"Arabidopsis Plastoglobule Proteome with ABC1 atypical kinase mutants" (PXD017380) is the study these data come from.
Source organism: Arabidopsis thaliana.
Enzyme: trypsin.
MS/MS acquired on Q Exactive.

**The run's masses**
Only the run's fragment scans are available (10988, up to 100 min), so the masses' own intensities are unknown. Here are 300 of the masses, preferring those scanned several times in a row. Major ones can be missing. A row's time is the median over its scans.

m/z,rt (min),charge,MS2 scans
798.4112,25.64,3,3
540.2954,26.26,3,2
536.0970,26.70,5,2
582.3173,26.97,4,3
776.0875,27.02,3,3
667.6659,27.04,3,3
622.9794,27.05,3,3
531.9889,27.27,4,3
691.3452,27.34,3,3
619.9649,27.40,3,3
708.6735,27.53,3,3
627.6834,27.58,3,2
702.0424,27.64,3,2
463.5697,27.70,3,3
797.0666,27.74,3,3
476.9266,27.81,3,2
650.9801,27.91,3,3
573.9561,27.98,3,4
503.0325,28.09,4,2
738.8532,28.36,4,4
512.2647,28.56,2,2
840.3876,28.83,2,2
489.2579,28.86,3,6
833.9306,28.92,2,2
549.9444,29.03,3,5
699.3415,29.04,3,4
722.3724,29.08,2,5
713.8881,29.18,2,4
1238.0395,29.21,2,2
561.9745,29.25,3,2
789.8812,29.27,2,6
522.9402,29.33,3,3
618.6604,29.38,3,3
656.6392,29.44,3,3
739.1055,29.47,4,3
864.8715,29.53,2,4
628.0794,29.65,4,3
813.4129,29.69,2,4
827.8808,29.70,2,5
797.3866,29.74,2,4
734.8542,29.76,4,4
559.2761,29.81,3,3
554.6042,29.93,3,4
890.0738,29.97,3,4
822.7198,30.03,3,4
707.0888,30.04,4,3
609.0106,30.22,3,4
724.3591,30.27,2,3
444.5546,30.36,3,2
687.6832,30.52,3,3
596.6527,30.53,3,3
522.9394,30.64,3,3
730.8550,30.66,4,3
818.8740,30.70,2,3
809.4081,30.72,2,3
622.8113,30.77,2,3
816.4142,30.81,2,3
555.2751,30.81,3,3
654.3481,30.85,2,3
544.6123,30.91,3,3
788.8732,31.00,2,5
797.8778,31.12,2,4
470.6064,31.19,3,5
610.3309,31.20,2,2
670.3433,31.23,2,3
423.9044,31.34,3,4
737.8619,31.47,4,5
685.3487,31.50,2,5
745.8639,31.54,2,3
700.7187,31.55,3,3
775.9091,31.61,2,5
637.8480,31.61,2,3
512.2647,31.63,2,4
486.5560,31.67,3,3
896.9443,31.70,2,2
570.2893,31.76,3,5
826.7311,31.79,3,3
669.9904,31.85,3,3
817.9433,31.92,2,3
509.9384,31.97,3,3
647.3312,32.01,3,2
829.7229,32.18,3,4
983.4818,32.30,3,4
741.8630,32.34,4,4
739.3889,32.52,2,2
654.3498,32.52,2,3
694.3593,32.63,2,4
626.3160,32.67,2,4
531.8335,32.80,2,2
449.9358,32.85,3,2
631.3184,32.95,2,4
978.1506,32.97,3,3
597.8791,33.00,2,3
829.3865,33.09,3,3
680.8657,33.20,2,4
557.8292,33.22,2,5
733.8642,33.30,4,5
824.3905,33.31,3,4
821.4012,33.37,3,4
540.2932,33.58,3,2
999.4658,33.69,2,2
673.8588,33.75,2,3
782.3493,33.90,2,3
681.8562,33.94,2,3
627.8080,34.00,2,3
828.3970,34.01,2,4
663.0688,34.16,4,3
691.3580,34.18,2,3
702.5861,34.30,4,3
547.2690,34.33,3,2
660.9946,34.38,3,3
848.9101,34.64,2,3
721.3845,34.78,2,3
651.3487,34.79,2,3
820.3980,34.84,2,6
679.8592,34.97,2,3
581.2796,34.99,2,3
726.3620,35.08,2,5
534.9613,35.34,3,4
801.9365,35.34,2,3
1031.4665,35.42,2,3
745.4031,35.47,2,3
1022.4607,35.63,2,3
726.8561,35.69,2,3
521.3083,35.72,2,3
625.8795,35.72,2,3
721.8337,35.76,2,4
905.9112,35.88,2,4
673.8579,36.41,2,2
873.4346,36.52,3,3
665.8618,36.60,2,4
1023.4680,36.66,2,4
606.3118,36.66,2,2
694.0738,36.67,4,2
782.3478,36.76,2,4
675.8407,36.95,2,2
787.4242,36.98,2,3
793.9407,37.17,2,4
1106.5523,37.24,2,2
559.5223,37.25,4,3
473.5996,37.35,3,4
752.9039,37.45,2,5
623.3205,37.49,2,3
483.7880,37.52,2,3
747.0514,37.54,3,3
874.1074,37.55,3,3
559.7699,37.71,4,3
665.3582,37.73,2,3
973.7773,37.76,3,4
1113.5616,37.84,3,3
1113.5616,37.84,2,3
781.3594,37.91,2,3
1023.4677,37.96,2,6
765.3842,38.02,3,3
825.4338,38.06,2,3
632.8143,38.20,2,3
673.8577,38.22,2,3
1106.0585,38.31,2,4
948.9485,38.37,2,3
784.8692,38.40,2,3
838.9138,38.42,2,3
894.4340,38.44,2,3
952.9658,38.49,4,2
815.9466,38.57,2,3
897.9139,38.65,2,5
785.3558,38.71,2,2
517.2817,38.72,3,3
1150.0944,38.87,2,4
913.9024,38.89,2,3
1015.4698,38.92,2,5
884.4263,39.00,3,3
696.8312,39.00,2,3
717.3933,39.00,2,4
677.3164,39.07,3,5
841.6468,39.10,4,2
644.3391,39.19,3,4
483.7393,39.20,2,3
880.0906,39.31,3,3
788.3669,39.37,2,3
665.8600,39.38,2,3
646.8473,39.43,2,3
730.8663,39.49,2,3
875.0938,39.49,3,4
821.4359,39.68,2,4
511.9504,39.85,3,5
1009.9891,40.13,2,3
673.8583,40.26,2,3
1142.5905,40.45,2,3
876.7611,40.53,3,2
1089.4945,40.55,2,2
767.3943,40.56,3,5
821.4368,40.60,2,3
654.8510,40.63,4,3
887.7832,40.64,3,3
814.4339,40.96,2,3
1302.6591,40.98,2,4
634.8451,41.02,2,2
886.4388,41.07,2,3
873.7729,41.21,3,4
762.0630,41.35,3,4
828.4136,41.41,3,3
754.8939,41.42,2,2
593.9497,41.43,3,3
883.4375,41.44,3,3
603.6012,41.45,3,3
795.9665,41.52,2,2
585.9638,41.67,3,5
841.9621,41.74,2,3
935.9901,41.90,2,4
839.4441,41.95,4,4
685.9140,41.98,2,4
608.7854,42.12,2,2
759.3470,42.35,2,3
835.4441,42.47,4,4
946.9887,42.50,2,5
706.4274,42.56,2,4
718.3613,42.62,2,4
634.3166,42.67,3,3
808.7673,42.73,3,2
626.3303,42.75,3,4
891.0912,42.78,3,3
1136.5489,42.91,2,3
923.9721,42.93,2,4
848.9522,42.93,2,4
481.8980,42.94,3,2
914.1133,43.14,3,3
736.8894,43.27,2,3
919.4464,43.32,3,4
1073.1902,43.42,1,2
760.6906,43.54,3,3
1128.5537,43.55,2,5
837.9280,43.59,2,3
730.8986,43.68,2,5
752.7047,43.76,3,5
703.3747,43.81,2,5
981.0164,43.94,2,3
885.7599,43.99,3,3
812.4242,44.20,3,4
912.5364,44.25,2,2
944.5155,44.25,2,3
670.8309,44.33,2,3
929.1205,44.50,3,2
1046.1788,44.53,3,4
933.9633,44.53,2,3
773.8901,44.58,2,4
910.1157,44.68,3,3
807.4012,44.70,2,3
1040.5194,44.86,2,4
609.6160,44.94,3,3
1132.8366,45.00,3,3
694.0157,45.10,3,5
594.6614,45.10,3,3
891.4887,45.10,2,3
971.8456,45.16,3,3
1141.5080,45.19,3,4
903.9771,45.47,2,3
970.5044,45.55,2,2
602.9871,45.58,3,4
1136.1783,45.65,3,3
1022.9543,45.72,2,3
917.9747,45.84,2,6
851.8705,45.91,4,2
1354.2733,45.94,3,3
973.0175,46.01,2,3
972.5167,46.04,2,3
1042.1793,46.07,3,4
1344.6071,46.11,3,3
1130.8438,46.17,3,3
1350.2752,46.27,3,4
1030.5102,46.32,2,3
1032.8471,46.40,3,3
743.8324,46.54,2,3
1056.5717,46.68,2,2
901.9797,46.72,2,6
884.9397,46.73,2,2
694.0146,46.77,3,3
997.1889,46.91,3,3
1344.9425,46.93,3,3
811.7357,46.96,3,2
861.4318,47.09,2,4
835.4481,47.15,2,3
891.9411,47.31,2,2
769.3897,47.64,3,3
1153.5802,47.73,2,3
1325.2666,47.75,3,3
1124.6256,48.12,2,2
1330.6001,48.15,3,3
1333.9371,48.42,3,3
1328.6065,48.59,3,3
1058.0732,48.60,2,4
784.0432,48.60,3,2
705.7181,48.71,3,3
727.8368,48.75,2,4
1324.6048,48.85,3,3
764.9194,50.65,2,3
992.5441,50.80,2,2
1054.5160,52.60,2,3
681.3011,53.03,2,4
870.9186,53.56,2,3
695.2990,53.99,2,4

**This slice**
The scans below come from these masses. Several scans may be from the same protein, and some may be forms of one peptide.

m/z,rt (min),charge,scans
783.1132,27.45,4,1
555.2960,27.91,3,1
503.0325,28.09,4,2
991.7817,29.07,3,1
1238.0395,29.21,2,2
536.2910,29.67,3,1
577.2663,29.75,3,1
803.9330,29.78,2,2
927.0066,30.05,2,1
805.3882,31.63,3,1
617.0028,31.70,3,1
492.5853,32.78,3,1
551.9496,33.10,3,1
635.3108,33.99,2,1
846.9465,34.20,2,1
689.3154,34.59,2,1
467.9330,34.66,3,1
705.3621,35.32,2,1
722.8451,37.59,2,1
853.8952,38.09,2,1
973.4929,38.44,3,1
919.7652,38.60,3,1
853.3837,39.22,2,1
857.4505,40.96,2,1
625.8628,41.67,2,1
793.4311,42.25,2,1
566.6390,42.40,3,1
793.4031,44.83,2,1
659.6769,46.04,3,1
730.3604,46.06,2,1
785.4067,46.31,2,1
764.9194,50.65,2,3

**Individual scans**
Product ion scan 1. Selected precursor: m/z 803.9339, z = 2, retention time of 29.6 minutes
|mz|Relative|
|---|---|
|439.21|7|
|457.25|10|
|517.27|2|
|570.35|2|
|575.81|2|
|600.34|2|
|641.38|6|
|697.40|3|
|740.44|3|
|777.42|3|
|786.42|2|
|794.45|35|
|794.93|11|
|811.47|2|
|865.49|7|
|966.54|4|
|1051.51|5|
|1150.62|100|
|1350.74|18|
Identified fragments: 600.34: y5 | 697.40: y6 | 794.45: y7 | 865.49: y8 | 966.54: y9 | 1150.62: y11 | 575.81: y11++ | 1350.74: y13 | 777.42: y7-NH3 | 794.93: precursor-H2O++
Proposed peptides:
1. QQSLPSTAPPPQSLR 0.99
Protein: hypothetical protein (At1g22850, A0A178WN24)

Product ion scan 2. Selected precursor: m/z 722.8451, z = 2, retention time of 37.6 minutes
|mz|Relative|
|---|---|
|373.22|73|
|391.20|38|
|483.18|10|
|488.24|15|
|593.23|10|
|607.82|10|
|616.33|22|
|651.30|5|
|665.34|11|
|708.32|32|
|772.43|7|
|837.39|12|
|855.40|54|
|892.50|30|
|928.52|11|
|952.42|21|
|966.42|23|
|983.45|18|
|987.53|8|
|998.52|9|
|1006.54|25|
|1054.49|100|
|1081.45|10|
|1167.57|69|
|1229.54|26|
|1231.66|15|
Identified fragments: 488.24: y4 | 651.30: y5 | 708.32: y6 | 855.40: y7 | 983.45: y8 | 1054.49: y9 | 1167.57: y10 | 391.20: b3 | 837.39: y7-H2O | 966.42: y8-NH3
Proposed peptides:
1. NYLAQFGYDPEK 0.99
Protein: Chloroplastic lipocalin (CHL, Q9STS7)

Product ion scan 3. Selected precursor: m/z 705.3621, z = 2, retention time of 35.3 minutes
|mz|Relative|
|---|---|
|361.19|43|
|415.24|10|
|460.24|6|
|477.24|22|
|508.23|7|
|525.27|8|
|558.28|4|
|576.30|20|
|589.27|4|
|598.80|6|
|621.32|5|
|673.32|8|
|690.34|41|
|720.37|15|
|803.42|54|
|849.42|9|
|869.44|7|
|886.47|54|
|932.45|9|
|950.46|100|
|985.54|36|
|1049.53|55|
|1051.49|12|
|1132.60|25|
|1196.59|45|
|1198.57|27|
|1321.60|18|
Identified fragments: 576.30: y5 | 690.34: y6 | 803.42: y7 | 950.46: y8 | 1049.53: y9 | 525.27: y9++ | 1196.59: y10 | 598.80: y10++ | 361.19: b3 | 720.37: b6 | 558.28: y5-H2O | 673.32: y6-NH3 | 886.47: y8-CH4SO | 932.45: y8-H2O | 985.54: y9-CH4SO | 1132.60: y10-CH4SO | 589.27: b5-H2O
Proposed peptides:
1. VNFVM[Oxidation]LNVDNTK 0.99
Protein: Thioredoxin-like protein HCF164, chloroplastic (HCF164, O23166)

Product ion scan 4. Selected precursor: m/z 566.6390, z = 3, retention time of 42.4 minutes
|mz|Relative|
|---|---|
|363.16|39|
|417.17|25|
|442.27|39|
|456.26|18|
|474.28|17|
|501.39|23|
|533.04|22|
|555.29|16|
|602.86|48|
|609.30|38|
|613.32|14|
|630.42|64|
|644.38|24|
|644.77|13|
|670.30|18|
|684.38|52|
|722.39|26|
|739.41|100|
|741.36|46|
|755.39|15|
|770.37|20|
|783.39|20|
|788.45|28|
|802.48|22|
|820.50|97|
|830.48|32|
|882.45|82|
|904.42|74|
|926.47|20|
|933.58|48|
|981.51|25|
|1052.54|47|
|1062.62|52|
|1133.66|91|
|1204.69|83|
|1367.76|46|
Identified fragments: 630.42: y5 | 820.50: y6 | 933.58: y7 | 1062.62: y8 | 1133.66: y9 | 1204.69: y10 | 602.86: y10++ | 1367.76: y11 | 684.38: y11++ | 802.48: y6-H2O | 739.41: y12-H2O++
Proposed peptides:
1. MAQYAAELW[Trp->Kynurenin]ELLKK 0.90
Protein: Ferredoxin--NADP reductase, leaf isozyme 2, chloroplastic (LFNR2, Q8W493)

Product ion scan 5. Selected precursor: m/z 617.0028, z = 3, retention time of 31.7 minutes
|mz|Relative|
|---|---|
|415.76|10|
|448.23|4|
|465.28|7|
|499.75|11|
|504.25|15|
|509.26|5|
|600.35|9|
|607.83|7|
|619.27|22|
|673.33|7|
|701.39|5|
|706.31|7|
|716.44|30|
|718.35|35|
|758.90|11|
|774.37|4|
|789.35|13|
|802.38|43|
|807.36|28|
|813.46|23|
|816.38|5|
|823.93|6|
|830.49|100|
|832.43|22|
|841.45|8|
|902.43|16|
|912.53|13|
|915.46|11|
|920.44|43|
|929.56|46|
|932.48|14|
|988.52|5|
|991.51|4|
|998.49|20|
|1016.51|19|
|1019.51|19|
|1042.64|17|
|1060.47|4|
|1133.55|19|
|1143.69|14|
Identified fragments: 716.44: y6 | 830.49: y7 | 929.56: y8 | 465.28: y8++ | 1042.64: y9 | 1143.69: y10 | 701.39: y12++ | 758.90: y13++ | 706.31: b6 | 807.36: b7 | 920.44: b8 | 1019.51: b9 | 1133.55: b10 | 600.35: y5-NH3 | 813.46: y7-NH3 | 912.53: y8-NH3 | 823.93: y14-NH3++ | 789.35: b7-H2O | 902.43: b8-H2O | 991.51: a9
Proposed peptides:
1. GKFDEETLVNVNSIKR 0.99
Protein: FLUCTUATING-LIGHT-ACCLIMATION protein 1, chloroplastic (FLAP1, Q8RWI0)

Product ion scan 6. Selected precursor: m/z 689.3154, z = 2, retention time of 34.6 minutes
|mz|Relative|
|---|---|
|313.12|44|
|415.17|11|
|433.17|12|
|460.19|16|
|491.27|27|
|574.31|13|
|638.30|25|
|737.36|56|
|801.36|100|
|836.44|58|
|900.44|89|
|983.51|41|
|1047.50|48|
Identified fragments: 638.30: y5 | 801.36: y6 | 900.44: y7 | 1047.50: y8 | 574.31: y5-CH4SO | 737.36: y6-CH4SO | 836.44: y7-CH4SO | 983.51: y8-CH4SO | 460.19: b4-H2O
Proposed peptides:
1. DNTFVYM[Oxidation]C[Propionamide]GLK 0.70
Protein: Ferredoxin--NADP reductase, leaf isozyme 2, chloroplastic (LFNR2, Q8W493) (or a close relative), if the peptide is right

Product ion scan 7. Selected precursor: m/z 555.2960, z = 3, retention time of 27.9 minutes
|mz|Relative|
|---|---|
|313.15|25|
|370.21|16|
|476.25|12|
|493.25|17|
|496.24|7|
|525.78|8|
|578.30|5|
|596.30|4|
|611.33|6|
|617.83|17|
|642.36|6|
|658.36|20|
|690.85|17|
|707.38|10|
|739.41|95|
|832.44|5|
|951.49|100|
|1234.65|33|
Identified fragments: 642.36: y6 | 739.41: y7 | 370.21: y7++ | 951.49: y9 | 476.25: y9++ | 525.78: y10++ | 1234.65: y12 | 617.83: y12++ | 658.36: y13-H2O++ | 596.30: b7-H2O | 832.44: precursor++ | 496.24: internal PSVPD
Proposed peptides:
1. VSGSVPSVPDPGHTTVK 0.90
Protein: Protein YIP (At3g05280, A0A384K8E3)

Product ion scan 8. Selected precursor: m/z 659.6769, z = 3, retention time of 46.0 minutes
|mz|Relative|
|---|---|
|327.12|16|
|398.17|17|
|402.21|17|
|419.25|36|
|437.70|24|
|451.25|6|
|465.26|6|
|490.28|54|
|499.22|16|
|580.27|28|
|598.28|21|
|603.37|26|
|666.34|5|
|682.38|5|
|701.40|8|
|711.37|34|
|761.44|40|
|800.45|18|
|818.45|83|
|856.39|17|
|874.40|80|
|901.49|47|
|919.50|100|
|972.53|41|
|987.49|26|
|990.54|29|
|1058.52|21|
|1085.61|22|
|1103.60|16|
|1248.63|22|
Identified fragments: 490.28: y4 | 603.37: y5 | 818.45: y7 | 919.50: y8 | 990.54: y9 | 1103.60: y10 | 874.40: b9 | 987.49: b10 | 1058.52: b11 | 800.45: y7-H2O | 901.49: y8-H2O | 451.25: y8-H2O++ | 972.53: y9-H2O | 1085.61: y10-H2O | 856.39: b9-H2O
Proposed peptides:
1. MVTSSSSPPLATSQLPVM[Oxidation]K 0.90
Protein: Putative F-box/LRR-repeat protein 22 (FBL22, Q9M0U6)

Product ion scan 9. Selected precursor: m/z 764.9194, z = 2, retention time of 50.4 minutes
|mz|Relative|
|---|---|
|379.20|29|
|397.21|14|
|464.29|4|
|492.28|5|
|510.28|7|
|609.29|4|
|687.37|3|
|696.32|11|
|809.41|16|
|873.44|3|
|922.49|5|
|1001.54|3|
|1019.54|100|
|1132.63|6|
Identified fragments: nothing assigned
Proposed peptides: unassigned

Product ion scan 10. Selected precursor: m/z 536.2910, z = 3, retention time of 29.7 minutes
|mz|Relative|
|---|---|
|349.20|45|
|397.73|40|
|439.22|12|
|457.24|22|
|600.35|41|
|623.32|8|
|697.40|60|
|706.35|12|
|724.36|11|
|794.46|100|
Same neutral mass as scan 1, at another charge and at about the same time. Shared peaks include that scan's y5, y6 and y7.
Identified fragments: 600.35: y5 | 697.40: y6 | 349.20: y6++ | 794.46: y7 | 397.73: y7++ | 457.24: b4 | 623.32: b6-H2O | 724.36: b7-H2O
Proposed peptides:
1. QQSLPSTAPPPQSLR 0.90
Protein: hypothetical protein (At1g22850, A0A178WN24)

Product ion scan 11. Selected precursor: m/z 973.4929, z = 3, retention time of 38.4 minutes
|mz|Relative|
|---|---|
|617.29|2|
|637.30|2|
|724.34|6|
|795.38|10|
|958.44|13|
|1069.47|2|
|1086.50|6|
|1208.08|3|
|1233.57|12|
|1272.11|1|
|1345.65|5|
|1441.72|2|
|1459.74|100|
Identified fragments: 1459.74: b12 | 1441.72: b12-H2O | 795.38: b13-NH3++
Proposed peptides:
1. [Gln->pyro-Glu]-QIDRIMRDFSTLFNTIEDFLWFK 0.50
Protein: Nuclear pore complex protein NUP93B (NUP93B, F4J284), if the peptide is right

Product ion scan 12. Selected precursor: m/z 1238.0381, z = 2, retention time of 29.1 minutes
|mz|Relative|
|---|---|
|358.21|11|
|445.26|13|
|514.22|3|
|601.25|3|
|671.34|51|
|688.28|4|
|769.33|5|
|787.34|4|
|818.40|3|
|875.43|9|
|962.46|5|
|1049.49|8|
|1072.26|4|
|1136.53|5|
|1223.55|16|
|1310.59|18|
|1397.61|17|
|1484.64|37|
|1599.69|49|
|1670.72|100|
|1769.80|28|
Identified fragments: 358.21: y3 | 671.34: y6 | 818.40: y7 | 875.43: y8 | 962.46: y9 | 1049.49: y10 | 1136.53: y11 | 1223.55: y12 | 1310.59: y13 | 1397.61: y14 | 1484.64: y15 | 1599.69: y16 | 1670.72: y17 | 1769.80: y18 | 514.22: b5-H2O | 601.25: b6-H2O | 688.28: b7-H2O | 787.34: b8-H2O
Proposed peptides:
1. EVESSSSVADSSSSSSSGFPESPNK 0.99
Protein: Thioredoxin-like protein HCF164, chloroplastic (HCF164, O23166)

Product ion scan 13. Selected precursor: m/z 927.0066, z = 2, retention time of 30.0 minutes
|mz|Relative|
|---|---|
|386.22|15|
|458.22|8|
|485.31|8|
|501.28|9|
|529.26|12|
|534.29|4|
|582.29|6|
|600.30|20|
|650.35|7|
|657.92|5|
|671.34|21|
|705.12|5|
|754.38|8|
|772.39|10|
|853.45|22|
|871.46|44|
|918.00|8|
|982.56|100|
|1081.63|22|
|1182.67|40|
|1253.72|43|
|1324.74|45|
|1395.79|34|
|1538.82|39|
Identified fragments: 485.31: y5 | 982.56: y10 | 1081.63: y11 | 1182.67: y12 | 1253.72: y13 | 1324.74: y14 | 1395.79: y15 | 458.22: b4 | 529.26: b5 | 600.30: b6 | 671.34: b7 | 772.39: b8 | 871.46: b9 | 1538.82: b16 | 582.29: b6-H2O | 754.38: b8-H2O | 853.45: b9-H2O | 918.00: precursor-H2O++
Proposed peptides:
1. KDDVAAATVPAETVVAPAK 0.90
Protein: Putative DNA-binding protein At1g48610 (At1g48610, Q94AD1)

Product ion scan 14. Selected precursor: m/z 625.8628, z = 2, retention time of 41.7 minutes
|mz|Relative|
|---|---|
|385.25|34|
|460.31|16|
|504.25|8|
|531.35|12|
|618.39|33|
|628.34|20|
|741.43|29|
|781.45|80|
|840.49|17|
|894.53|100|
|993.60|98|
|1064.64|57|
Identified fragments: 460.31: y4 | 531.35: y5 | 618.39: y6 | 781.45: y7 | 894.53: y8 | 993.60: y9 | 1064.64: y10
Proposed peptides:
1. WAVLYSASLLK 0.99
Protein: hypothetical protein (AN1_LOCUS8576, A0A5S9X0A3)

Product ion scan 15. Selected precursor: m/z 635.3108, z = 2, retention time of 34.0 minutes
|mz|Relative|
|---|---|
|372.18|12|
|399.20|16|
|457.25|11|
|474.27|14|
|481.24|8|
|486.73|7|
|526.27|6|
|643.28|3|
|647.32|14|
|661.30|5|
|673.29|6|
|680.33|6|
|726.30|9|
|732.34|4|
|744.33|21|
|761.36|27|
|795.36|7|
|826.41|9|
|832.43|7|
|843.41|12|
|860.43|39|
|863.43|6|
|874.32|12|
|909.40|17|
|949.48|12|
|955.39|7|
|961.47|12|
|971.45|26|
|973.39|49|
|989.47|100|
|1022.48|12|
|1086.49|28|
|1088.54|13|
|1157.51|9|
Identified fragments: 647.32: b5 | 761.36: b6 | 860.43: b7 | 989.47: b8 | 1088.54: b9 | 372.18: b6-H2O++ | 843.41: b7-NH3
Proposed peptides:
1. KAEQW[Trp->Kynurenin]NVEVY 0.90
Protein: Ferredoxin--NADP reductase, leaf isozyme 2, chloroplastic (LFNR2, Q8W493)

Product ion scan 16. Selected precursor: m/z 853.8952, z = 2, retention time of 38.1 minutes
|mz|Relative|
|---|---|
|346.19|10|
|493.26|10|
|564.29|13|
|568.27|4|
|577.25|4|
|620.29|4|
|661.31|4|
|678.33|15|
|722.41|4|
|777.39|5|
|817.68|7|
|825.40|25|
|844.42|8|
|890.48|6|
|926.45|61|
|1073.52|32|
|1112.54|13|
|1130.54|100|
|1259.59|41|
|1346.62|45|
Identified fragments: 346.19: y3 | 493.26: y4 | 564.29: y5 | 678.33: y6 | 825.40: y7 | 926.45: y8 | 1073.52: y9 | 1130.54: y10 | 1259.59: y11 | 1346.62: y12 | 577.25: b6 | 661.31: y6-NH3 | 1112.54: y10-H2O
Proposed peptides:
1. VSSSSEGFTFNAFGNR 0.99
Protein: Transmembrane protein (At4g13150, F4JS93)

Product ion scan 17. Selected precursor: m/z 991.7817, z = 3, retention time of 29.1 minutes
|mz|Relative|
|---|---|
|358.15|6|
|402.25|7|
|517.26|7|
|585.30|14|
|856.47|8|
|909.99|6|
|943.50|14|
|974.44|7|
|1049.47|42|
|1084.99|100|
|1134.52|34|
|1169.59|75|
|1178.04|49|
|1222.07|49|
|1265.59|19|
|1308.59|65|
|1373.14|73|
Identified fragments: 856.47: y7 | 943.50: y8 | 1169.59: y10 | 585.30: y10++ | 1049.47: y20++ | 1084.99: y21++ | 1134.52: y22++ | 1178.04: y23++ | 1308.59: y26++
Proposed peptides:
1. EVESSSSVADSSSSSSSGFPESPNKDINR 0.90
Protein: Thioredoxin-like protein HCF164, chloroplastic (HCF164, O23166)

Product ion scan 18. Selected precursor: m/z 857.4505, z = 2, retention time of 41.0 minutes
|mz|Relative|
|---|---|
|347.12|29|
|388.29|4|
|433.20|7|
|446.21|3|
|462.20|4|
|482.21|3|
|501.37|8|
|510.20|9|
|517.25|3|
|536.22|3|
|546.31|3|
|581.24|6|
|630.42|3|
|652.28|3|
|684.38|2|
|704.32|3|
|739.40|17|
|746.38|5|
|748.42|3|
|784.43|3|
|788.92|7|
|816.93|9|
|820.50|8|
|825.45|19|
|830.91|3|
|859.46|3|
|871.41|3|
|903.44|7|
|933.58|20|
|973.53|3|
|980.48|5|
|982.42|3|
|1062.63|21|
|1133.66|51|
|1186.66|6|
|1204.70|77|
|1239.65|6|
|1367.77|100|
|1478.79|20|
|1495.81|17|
Relative to scan 4, this peptide measures about 15.99 Da heavier. Recurring here: that scan's y5, y6, y7, y8, y9, y10, y11 and y11++.
Identified fragments: 388.29: y3 | 630.42: y5 | 820.50: y6 | 933.58: y7 | 1062.63: y8 | 1133.66: y9 | 1204.70: y10 | 1367.77: y11 | 684.38: y11++ | 1495.81: y12 | 748.42: y12++ | 510.20: b4 | 581.24: b5 | 652.28: b6 | 1478.79: y12-NH3 | 739.40: y12-H2O++ | 482.21: a4 | 825.45: precursor-CH4SO++
Proposed peptides:
1. M[Oxidation]AQYAAELW[Trp->Kynurenin]ELLKK 0.90
Protein: Ferredoxin--NADP reductase, leaf isozyme 2, chloroplastic (LFNR2, Q8W493)

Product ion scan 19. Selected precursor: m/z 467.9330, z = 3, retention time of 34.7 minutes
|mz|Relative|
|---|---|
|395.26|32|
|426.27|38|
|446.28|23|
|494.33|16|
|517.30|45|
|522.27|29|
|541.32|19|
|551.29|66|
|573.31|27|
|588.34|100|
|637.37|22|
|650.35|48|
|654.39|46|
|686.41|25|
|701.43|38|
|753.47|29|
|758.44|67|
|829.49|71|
Identified fragments: 517.30: y5 | 588.34: y6 | 701.43: y7 | 758.44: y8 | 829.49: y9 | 426.27: b5 | 573.31: b6
Proposed peptides:
1. LAAVAM[Oxidation]AGLAAEGLK 0.90
Protein: hypothetical protein (AN1_LOCUS8576, A0A5S9X0A3)

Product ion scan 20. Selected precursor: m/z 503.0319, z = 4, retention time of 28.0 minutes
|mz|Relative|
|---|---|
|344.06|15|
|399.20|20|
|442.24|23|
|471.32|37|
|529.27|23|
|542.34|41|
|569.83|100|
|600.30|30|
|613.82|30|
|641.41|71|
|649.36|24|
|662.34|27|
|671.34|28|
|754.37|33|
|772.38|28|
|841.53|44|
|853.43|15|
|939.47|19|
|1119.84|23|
Relative to scan 13, the neutral mass is about 156.10 Da heavier. Shared peaks include that scan's b5, b6, b7 and b8. Shifted by that mass: scan 13's y5 to 641.41 (y6 here).
Identified fragments: 542.34: y5 | 641.41: y6 | 841.53: y8 | 569.83: y11++ | 529.27: b5 | 600.30: b6 | 671.34: b7 | 772.38: b8 | 754.37: b8-H2O | 853.43: b9-H2O
Proposed peptides:
1. KDDVAAATVPAETVVAPAKR 0.90
Protein: Putative DNA-binding protein At1g48610 (At1g48610, Q94AD1)

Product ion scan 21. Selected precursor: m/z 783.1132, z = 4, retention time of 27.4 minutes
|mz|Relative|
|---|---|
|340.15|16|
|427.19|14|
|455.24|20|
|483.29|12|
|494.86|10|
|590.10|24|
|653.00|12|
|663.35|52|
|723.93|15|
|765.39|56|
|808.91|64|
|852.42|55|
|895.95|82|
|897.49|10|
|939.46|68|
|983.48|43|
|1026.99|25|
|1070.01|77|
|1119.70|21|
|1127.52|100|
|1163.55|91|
Identified fragments: 663.35: y11++ | 765.39: y13++ | 808.91: y14++ | 852.42: y15++ | 895.95: y16++ | 939.46: y17++ | 1070.01: y20++ | 1127.52: y21++ | 897.49: y7-H2O | 340.15: b3-H2O
Proposed peptides:
1. EVESSSSVADSSSSSSSGFPESPNKDINRR 0.90
Protein: Thioredoxin-like protein HCF164, chloroplastic (HCF164, O23166)

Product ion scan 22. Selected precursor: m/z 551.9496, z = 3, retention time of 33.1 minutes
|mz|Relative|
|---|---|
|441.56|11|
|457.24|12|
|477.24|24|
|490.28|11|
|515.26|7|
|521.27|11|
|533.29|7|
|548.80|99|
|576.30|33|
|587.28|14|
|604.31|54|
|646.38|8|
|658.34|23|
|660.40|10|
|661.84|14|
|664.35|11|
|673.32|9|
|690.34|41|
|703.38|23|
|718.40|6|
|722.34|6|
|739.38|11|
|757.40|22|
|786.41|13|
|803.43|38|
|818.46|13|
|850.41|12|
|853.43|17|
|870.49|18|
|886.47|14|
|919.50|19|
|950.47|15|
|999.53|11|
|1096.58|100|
Identified fragments: 477.24: y4 | 576.30: y5 | 690.34: y6 | 803.43: y7 | 950.47: y8 | 457.24: b4 | 604.31: b5 | 703.38: b6 | 850.41: b7 | 673.32: y6-NH3 | 786.41: y7-NH3 | 886.47: y8-CH4SO | 587.28: b5-NH3
Proposed peptides:
1. DKVNFVM[Oxidation]LNVDNTK isolated at M+1 0.99
Protein: Thioredoxin-like protein HCF164, chloroplastic (HCF164, O23166)

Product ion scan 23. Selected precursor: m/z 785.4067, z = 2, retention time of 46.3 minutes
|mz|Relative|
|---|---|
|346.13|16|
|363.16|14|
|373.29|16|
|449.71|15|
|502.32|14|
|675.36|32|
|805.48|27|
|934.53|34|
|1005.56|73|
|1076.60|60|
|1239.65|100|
Relative to scan 4, the neutral mass is about 128.10 Da lighter. Moved by the same mass: that scan's y5 to 502.32 (y4 here), y7 to 805.48 (y6 here), y8 to 934.53 (y7 here), y9 to 1005.56 (y8 here), y10 to 1076.60 (y9 here).
Identified fragments: 373.29: y3 | 502.32: y4 | 805.48: y6 | 934.53: y7 | 1005.56: y8 | 1076.60: y9 | 1239.65: y10 | 675.36: y5-NH3 | 363.16: internal AQY
Proposed peptides:
1. MAQYAAELW[Trp->Kynurenin]ELLK 0.85
Protein: Ferredoxin--NADP reductase, leaf isozyme 2, chloroplastic (LFNR2, Q8W493)

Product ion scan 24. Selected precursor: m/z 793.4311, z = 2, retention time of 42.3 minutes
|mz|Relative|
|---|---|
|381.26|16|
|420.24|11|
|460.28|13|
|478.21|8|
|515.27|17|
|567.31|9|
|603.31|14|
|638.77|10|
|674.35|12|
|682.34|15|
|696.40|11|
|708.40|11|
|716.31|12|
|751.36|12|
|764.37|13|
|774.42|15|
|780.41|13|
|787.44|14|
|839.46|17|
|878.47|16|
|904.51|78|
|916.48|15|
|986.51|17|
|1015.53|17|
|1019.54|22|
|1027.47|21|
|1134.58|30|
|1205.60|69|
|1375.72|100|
Identified fragments: 460.28: y4 | 708.40: y6 | 904.51: y8 | 1019.54: y9 | 1134.58: y10 | 1205.60: y11 | 603.31: y11++ | 1375.72: y13 | 381.26: b4 | 567.31: b6 | 682.34: b7 | 878.47: b9
Proposed peptides:
1. PLGLADDPVTFAELK 0.99
Protein: Chlorophyll a-b binding protein 3, chloroplastic (LHCB3, Q9S7M0)

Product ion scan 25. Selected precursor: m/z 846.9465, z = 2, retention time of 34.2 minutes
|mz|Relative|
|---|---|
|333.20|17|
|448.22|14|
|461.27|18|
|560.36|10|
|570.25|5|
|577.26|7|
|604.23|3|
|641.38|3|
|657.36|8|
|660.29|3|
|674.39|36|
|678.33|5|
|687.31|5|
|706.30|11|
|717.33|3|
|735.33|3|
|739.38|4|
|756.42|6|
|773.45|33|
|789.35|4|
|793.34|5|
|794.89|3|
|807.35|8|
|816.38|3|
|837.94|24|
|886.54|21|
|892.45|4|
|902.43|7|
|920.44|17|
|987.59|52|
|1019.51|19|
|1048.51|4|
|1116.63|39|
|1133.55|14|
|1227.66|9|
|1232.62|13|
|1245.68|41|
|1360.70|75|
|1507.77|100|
Compared with scan 5, the neutral mass is about 156.11 Da lighter. Shared peaks include scan 5's b6, b7, b8, b9 and b10. Shifted by that mass: scan 5's y7 to 674.39 (y6 here), y8 to 773.45 (y7 here), y9 to 886.54 (y8 here), y10 to 987.59 (y9 here).
Identified fragments: 461.27: y4 | 674.39: y6 | 773.45: y7 | 886.54: y8 | 987.59: y9 | 1116.63: y10 | 1245.68: y11 | 1360.70: y12 | 1507.77: y13 | 333.20: b3 | 448.22: b4 | 577.26: b5 | 706.30: b6 | 807.35: b7 | 920.44: b8 | 1019.51: b9 | 1133.55: b10 | 1232.62: b11 | 657.36: y6-NH3 | 1227.66: y11-H2O | 789.35: b7-H2O | 902.43: b8-H2O | 892.45: a8 | 837.94: precursor-H2O++
Proposed peptides:
1. GKFDEETLVNVNSIK 0.99
Protein: FLUCTUATING-LIGHT-ACCLIMATION protein 1, chloroplastic (FLAP1, Q8RWI0)

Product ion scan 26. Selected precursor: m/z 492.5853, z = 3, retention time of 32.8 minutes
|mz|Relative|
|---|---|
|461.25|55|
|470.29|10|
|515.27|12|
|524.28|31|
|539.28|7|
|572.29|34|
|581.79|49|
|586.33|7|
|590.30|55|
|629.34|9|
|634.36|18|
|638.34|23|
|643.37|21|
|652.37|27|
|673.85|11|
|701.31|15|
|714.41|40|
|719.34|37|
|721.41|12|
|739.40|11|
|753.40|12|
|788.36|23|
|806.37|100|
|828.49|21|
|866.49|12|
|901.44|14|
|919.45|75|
Identified fragments: 461.25: y4 | 590.30: y5 | 719.34: y6 | 806.37: y7 | 919.45: y8 | 524.28: y9++ | 581.79: y10++ | 638.34: y11++ | 673.85: y12++ | 572.29: y5-H2O | 701.31: y6-H2O | 788.36: y7-H2O | 901.44: y8-H2O | 515.27: y9-H2O++ | 629.34: y11-H2O++ | 539.28: b5-H2O | 652.37: b6-H2O | 739.40: b7-H2O
Proposed peptides:
1. EALDKLSEEGWAK 0.99
Protein: hypothetical protein (AN1_LOCUS8576, A0A5S9X0A3)

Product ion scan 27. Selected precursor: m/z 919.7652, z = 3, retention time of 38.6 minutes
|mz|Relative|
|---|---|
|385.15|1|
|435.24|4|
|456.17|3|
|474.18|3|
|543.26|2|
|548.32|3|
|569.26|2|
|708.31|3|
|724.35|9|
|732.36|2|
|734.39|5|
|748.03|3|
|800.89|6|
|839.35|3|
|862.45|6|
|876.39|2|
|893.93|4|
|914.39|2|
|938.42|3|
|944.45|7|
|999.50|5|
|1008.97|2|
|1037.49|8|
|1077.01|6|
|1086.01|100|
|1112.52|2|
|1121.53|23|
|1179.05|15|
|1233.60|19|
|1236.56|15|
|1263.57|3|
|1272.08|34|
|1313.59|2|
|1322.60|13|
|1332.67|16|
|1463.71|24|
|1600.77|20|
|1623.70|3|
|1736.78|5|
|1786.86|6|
Identified fragments: 435.24: y3 | 548.32: y4 | 734.39: y6 | 862.45: y7 | 999.50: y8 | 1233.60: y10 | 1332.67: y11 | 1463.71: y12 | 732.36: y12++ | 1600.77: y13 | 800.89: y13++ | 1786.86: y14 | 893.93: y14++ | 944.45: y15++ | 1008.97: y16++ | 1037.49: y17++ | 1086.01: y18++ | 1121.53: y19++ | 1179.05: y20++ | 1236.56: y21++ | 1272.08: y22++ | 1322.60: y23++ | 1077.01: y18-H2O++ | 1112.52: y19-H2O++ | 1263.57: y22-NH3++ | 1313.59: y23-H2O++ | 569.26: b6-H2O | 708.31: internal PGETWH
Proposed peptides:
1. ITADDAPGETWHMVFSHQGEIPYR 0.99
Protein: Ferredoxin--NADP reductase, leaf isozyme 2, chloroplastic (LFNR2, Q8W493)

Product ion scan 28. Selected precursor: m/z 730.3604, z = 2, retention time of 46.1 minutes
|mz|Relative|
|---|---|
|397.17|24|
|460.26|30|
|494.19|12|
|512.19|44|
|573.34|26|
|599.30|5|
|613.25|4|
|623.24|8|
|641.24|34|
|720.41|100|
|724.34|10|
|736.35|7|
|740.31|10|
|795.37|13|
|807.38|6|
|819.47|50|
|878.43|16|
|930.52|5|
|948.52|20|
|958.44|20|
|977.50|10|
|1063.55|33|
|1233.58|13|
Identified fragments: 573.34: y5 | 720.41: y6 | 819.47: y7 | 948.52: y8 | 1063.55: y9 | 397.17: b4 | 641.24: b6 | 740.31: b7 | 494.19: b5-H2O | 623.24: b6-H2O | 613.25: a6
Proposed peptides:
1. IN[Ammonia-loss]GEDEVFIGDIR 0.70
Protein: Uncharacterized protein At2g37660, chloroplastic (At2g37660, O80934), if the peptide is right

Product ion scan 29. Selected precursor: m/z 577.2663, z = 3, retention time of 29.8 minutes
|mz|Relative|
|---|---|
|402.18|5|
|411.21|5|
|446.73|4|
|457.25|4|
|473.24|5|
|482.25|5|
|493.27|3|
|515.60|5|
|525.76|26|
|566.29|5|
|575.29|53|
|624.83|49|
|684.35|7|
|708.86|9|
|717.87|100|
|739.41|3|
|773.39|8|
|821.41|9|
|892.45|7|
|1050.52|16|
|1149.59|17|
Identified fragments: 684.35: y5 | 1050.52: y9 | 525.76: y9++
Proposed peptides:
1. M[Oxidation]SSSRDTHAGESRHR 0.60
Protein: Folate-biopterin transporter 7 (C24_LOCUS5378, A0A5S9WS29), if the peptide is right

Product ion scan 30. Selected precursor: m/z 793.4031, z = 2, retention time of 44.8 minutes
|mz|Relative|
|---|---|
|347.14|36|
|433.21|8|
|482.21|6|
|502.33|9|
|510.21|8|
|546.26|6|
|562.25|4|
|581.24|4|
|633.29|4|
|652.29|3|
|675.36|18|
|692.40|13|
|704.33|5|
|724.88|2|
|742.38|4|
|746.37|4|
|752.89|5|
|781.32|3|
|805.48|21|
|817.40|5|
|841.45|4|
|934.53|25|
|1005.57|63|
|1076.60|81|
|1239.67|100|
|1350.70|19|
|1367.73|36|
Against scan 23, this peptide measures about 15.99 Da heavier. The peaks in common include scan 23's y4, y6, y7, y8, y9 and y10.
Identified fragments: 502.33: y4 | 692.40: y5 | 805.48: y6 | 934.53: y7 | 1005.57: y8 | 1076.60: y9 | 1239.67: y10 | 1367.73: y11 | 347.14: b3 | 510.21: b4 | 581.24: b5 | 652.29: b6 | 781.32: b7 | 1350.70: y11-NH3 | 482.21: a4 | 433.21: internal ELW[Trp->Kynurenin] | 562.25: internal ELW[Trp->Kynurenin]E
Proposed peptides:
1. M[Oxidation]AQYAAELW[Trp->Kynurenin]ELLK 0.90
Protein: Ferredoxin--NADP reductase, leaf isozyme 2, chloroplastic (LFNR2, Q8W493)

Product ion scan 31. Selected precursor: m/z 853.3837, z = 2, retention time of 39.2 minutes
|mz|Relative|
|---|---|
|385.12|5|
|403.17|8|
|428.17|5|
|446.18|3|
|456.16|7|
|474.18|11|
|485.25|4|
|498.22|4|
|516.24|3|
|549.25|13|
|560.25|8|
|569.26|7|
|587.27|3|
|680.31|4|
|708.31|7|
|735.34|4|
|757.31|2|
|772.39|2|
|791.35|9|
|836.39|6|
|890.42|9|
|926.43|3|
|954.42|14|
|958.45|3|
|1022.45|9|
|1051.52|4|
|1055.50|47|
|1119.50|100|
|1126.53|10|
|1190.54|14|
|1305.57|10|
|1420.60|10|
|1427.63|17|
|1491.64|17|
Compared with scan 27, the neutral mass is about 1051.52 Da lighter. Moved by the same mass, divided by the ion's charge: that scan's y13 to 549.25 (y4 here), y14 to 735.34 (y5 here), y18++ to 560.25 (y9++ here).
Identified fragments: 549.25: y4 | 735.34: y5 | 836.39: y6 | 1022.45: y8 | 1119.50: y9 | 560.25: y9++ | 1190.54: y10 | 1305.57: y11 | 1420.60: y12 | 1491.64: y13 | 516.24: b5 | 587.27: b6 | 485.25: y4-CH4SO | 958.45: y8-CH4SO | 1055.50: y9-CH4SO | 498.22: b5-H2O | 569.26: b6-H2O
Proposed peptides:
1. ITADDAPGETWHM[Oxidation]VF 0.80
2. ITADDAPGETWH[Oxidation]MVF 0.20
The site of the modification is ambiguous.
Protein: Ferredoxin--NADP reductase, leaf isozyme 2, chloroplastic (LFNR2, Q8W493)

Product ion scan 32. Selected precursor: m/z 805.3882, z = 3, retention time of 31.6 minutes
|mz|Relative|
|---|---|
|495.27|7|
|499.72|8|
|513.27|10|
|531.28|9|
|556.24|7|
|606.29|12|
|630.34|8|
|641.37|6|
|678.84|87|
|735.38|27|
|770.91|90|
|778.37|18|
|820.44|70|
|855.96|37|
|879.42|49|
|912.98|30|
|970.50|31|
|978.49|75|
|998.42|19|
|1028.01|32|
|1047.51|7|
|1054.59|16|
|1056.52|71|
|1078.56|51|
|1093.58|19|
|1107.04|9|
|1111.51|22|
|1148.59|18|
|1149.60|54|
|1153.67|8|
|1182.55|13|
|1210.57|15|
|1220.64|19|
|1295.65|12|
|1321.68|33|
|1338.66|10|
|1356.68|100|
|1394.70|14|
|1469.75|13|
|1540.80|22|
Identified fragments: 1356.68: y13 | 678.84: y13++ | 1469.75: y14 | 735.38: y14++ | 1540.80: y15 | 820.44: y16++ | 855.96: y17++ | 912.98: y18++ | 970.50: y19++ | 1028.01: y20++ | 1056.52: y21++ | 1107.04: y22++ | 1338.66: y13-H2O | 1047.51: y21-H2O++
Proposed peptides:
1. GGSTGDDNAVALPAGGRGDEEELVK 0.40

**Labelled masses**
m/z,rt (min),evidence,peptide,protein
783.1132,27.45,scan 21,EVESSSSVADSSSSSSSGFPESPNKDINRR,HCF164
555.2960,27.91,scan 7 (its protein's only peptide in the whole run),VSGSVPSVPDPGHTTVK,Protein YIP (A0A384K8E3) (rests on one peptide)
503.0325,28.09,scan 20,KDDVAAATVPAETVVAPAKR,At1g48610
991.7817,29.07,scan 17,EVESSSSVADSSSSSSSGFPESPNKDINR,HCF164
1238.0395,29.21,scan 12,EVESSSSVADSSSSSSSGFPESPNK,HCF164
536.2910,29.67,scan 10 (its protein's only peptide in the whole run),QQSLPSTAPPPQSLR,hypothetical protein (A0A178WN24) (rests on one peptide)
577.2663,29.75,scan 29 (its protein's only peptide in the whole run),M[Oxidation]SSSRDTHAGESRHR (uncertain),"Folate-biopterin transporter 7 (A0A5S9WS29), if the peptide is right (rests on one peptide)"
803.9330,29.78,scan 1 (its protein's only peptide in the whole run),QQSLPSTAPPPQSLR,hypothetical protein (A0A178WN24) (rests on one peptide)
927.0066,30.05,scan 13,KDDVAAATVPAETVVAPAK,At1g48610
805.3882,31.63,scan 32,GGSTGDDNAVALPAGGRGDEEELVK (only a guess),-
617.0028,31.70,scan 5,GKFDEETLVNVNSIKR,FLAP1
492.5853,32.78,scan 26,EALDKLSEEGWAK,hypothetical protein (A0A5S9X0A3)
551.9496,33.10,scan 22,DKVNFVM[Oxidation]LNVDNTK isolated at M+1,HCF164
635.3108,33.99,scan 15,KAEQW[Trp->Kynurenin]NVEVY,LFNR2
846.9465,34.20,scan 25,GKFDEETLVNVNSIK,FLAP1
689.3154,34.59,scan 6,DNTFVYM[Oxidation]C[Propionamide]GLK (uncertain),"LFNR2 (or a close relative), if the peptide is right"
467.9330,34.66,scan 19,LAAVAM[Oxidation]AGLAAEGLK,hypothetical protein (A0A5S9X0A3)
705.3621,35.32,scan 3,VNFVM[Oxidation]LNVDNTK,HCF164
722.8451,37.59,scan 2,NYLAQFGYDPEK,CHL
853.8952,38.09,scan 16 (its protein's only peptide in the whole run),VSSSSEGFTFNAFGNR,Transmembrane protein (F4JS93) (rests on one peptide)
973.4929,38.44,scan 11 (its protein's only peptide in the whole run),[Gln->pyro-Glu]-QIDRIMRDFSTLFNTIEDFLWFK (only a guess),"NUP93B, if the peptide is right (rests on one peptide)"
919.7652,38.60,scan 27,ITADDAPGETWHMVFSHQGEIPYR,LFNR2
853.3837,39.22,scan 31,ITADDAPGETWHM[Oxidation]VF (site uncertain),LFNR2
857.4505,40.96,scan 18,M[Oxidation]AQYAAELW[Trp->Kynurenin]ELLKK,LFNR2
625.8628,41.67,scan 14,WAVLYSASLLK,hypothetical protein (A0A5S9X0A3)
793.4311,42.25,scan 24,PLGLADDPVTFAELK,LHCB3
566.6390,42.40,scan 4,MAQYAAELW[Trp->Kynurenin]ELLKK,LFNR2
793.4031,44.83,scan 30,M[Oxidation]AQYAAELW[Trp->Kynurenin]ELLK,LFNR2
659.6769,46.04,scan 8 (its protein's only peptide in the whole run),MVTSSSSPPLATSQLPVM[Oxidation]K,FBL22 (rests on one peptide)
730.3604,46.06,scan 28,IN[Ammonia-loss]GEDEVFIGDIR (uncertain),"At2g37660, if the peptide is right"
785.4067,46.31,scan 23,MAQYAAELW[Trp->Kynurenin]ELLK,LFNR2
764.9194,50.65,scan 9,unknown,-

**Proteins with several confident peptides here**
- Scans 3, 12, 17, 21 and 22: 5 peptides of Thioredoxin-like protein HCF164, chloroplastic (HCF164, O23166). These scans cover residues 68-97 and 169-182 of its 261 residues.
- Scans 4, 15, 18, 23, 27, 30 and 31: 5 peptides of Ferredoxin--NADP reductase, leaf isozyme 2, chloroplastic (LFNR2, Q8W493). These scans cover residues 103-126, 306-319 and 360-369 of its 369 residues. Scan 6 may belong here too.
- Scans 5 and 25: 2 peptides of FLUCTUATING-LIGHT-ACCLIMATION protein 1, chloroplastic (FLAP1, Q8RWI0). These scans cover residues 291-306 of its 391 residues.
- Scans 13 and 20: 2 peptides of Putative DNA-binding protein At1g48610 (At1g48610, Q94AD1). These scans cover residues 125-144 of its 212 residues.
- Scans 14, 19 and 26: 3 peptides of hypothetical protein (AN1_LOCUS8576, A0A5S9X0A3). These scans cover residues 71-83, 243-257 and 293-303 of its 333 residues.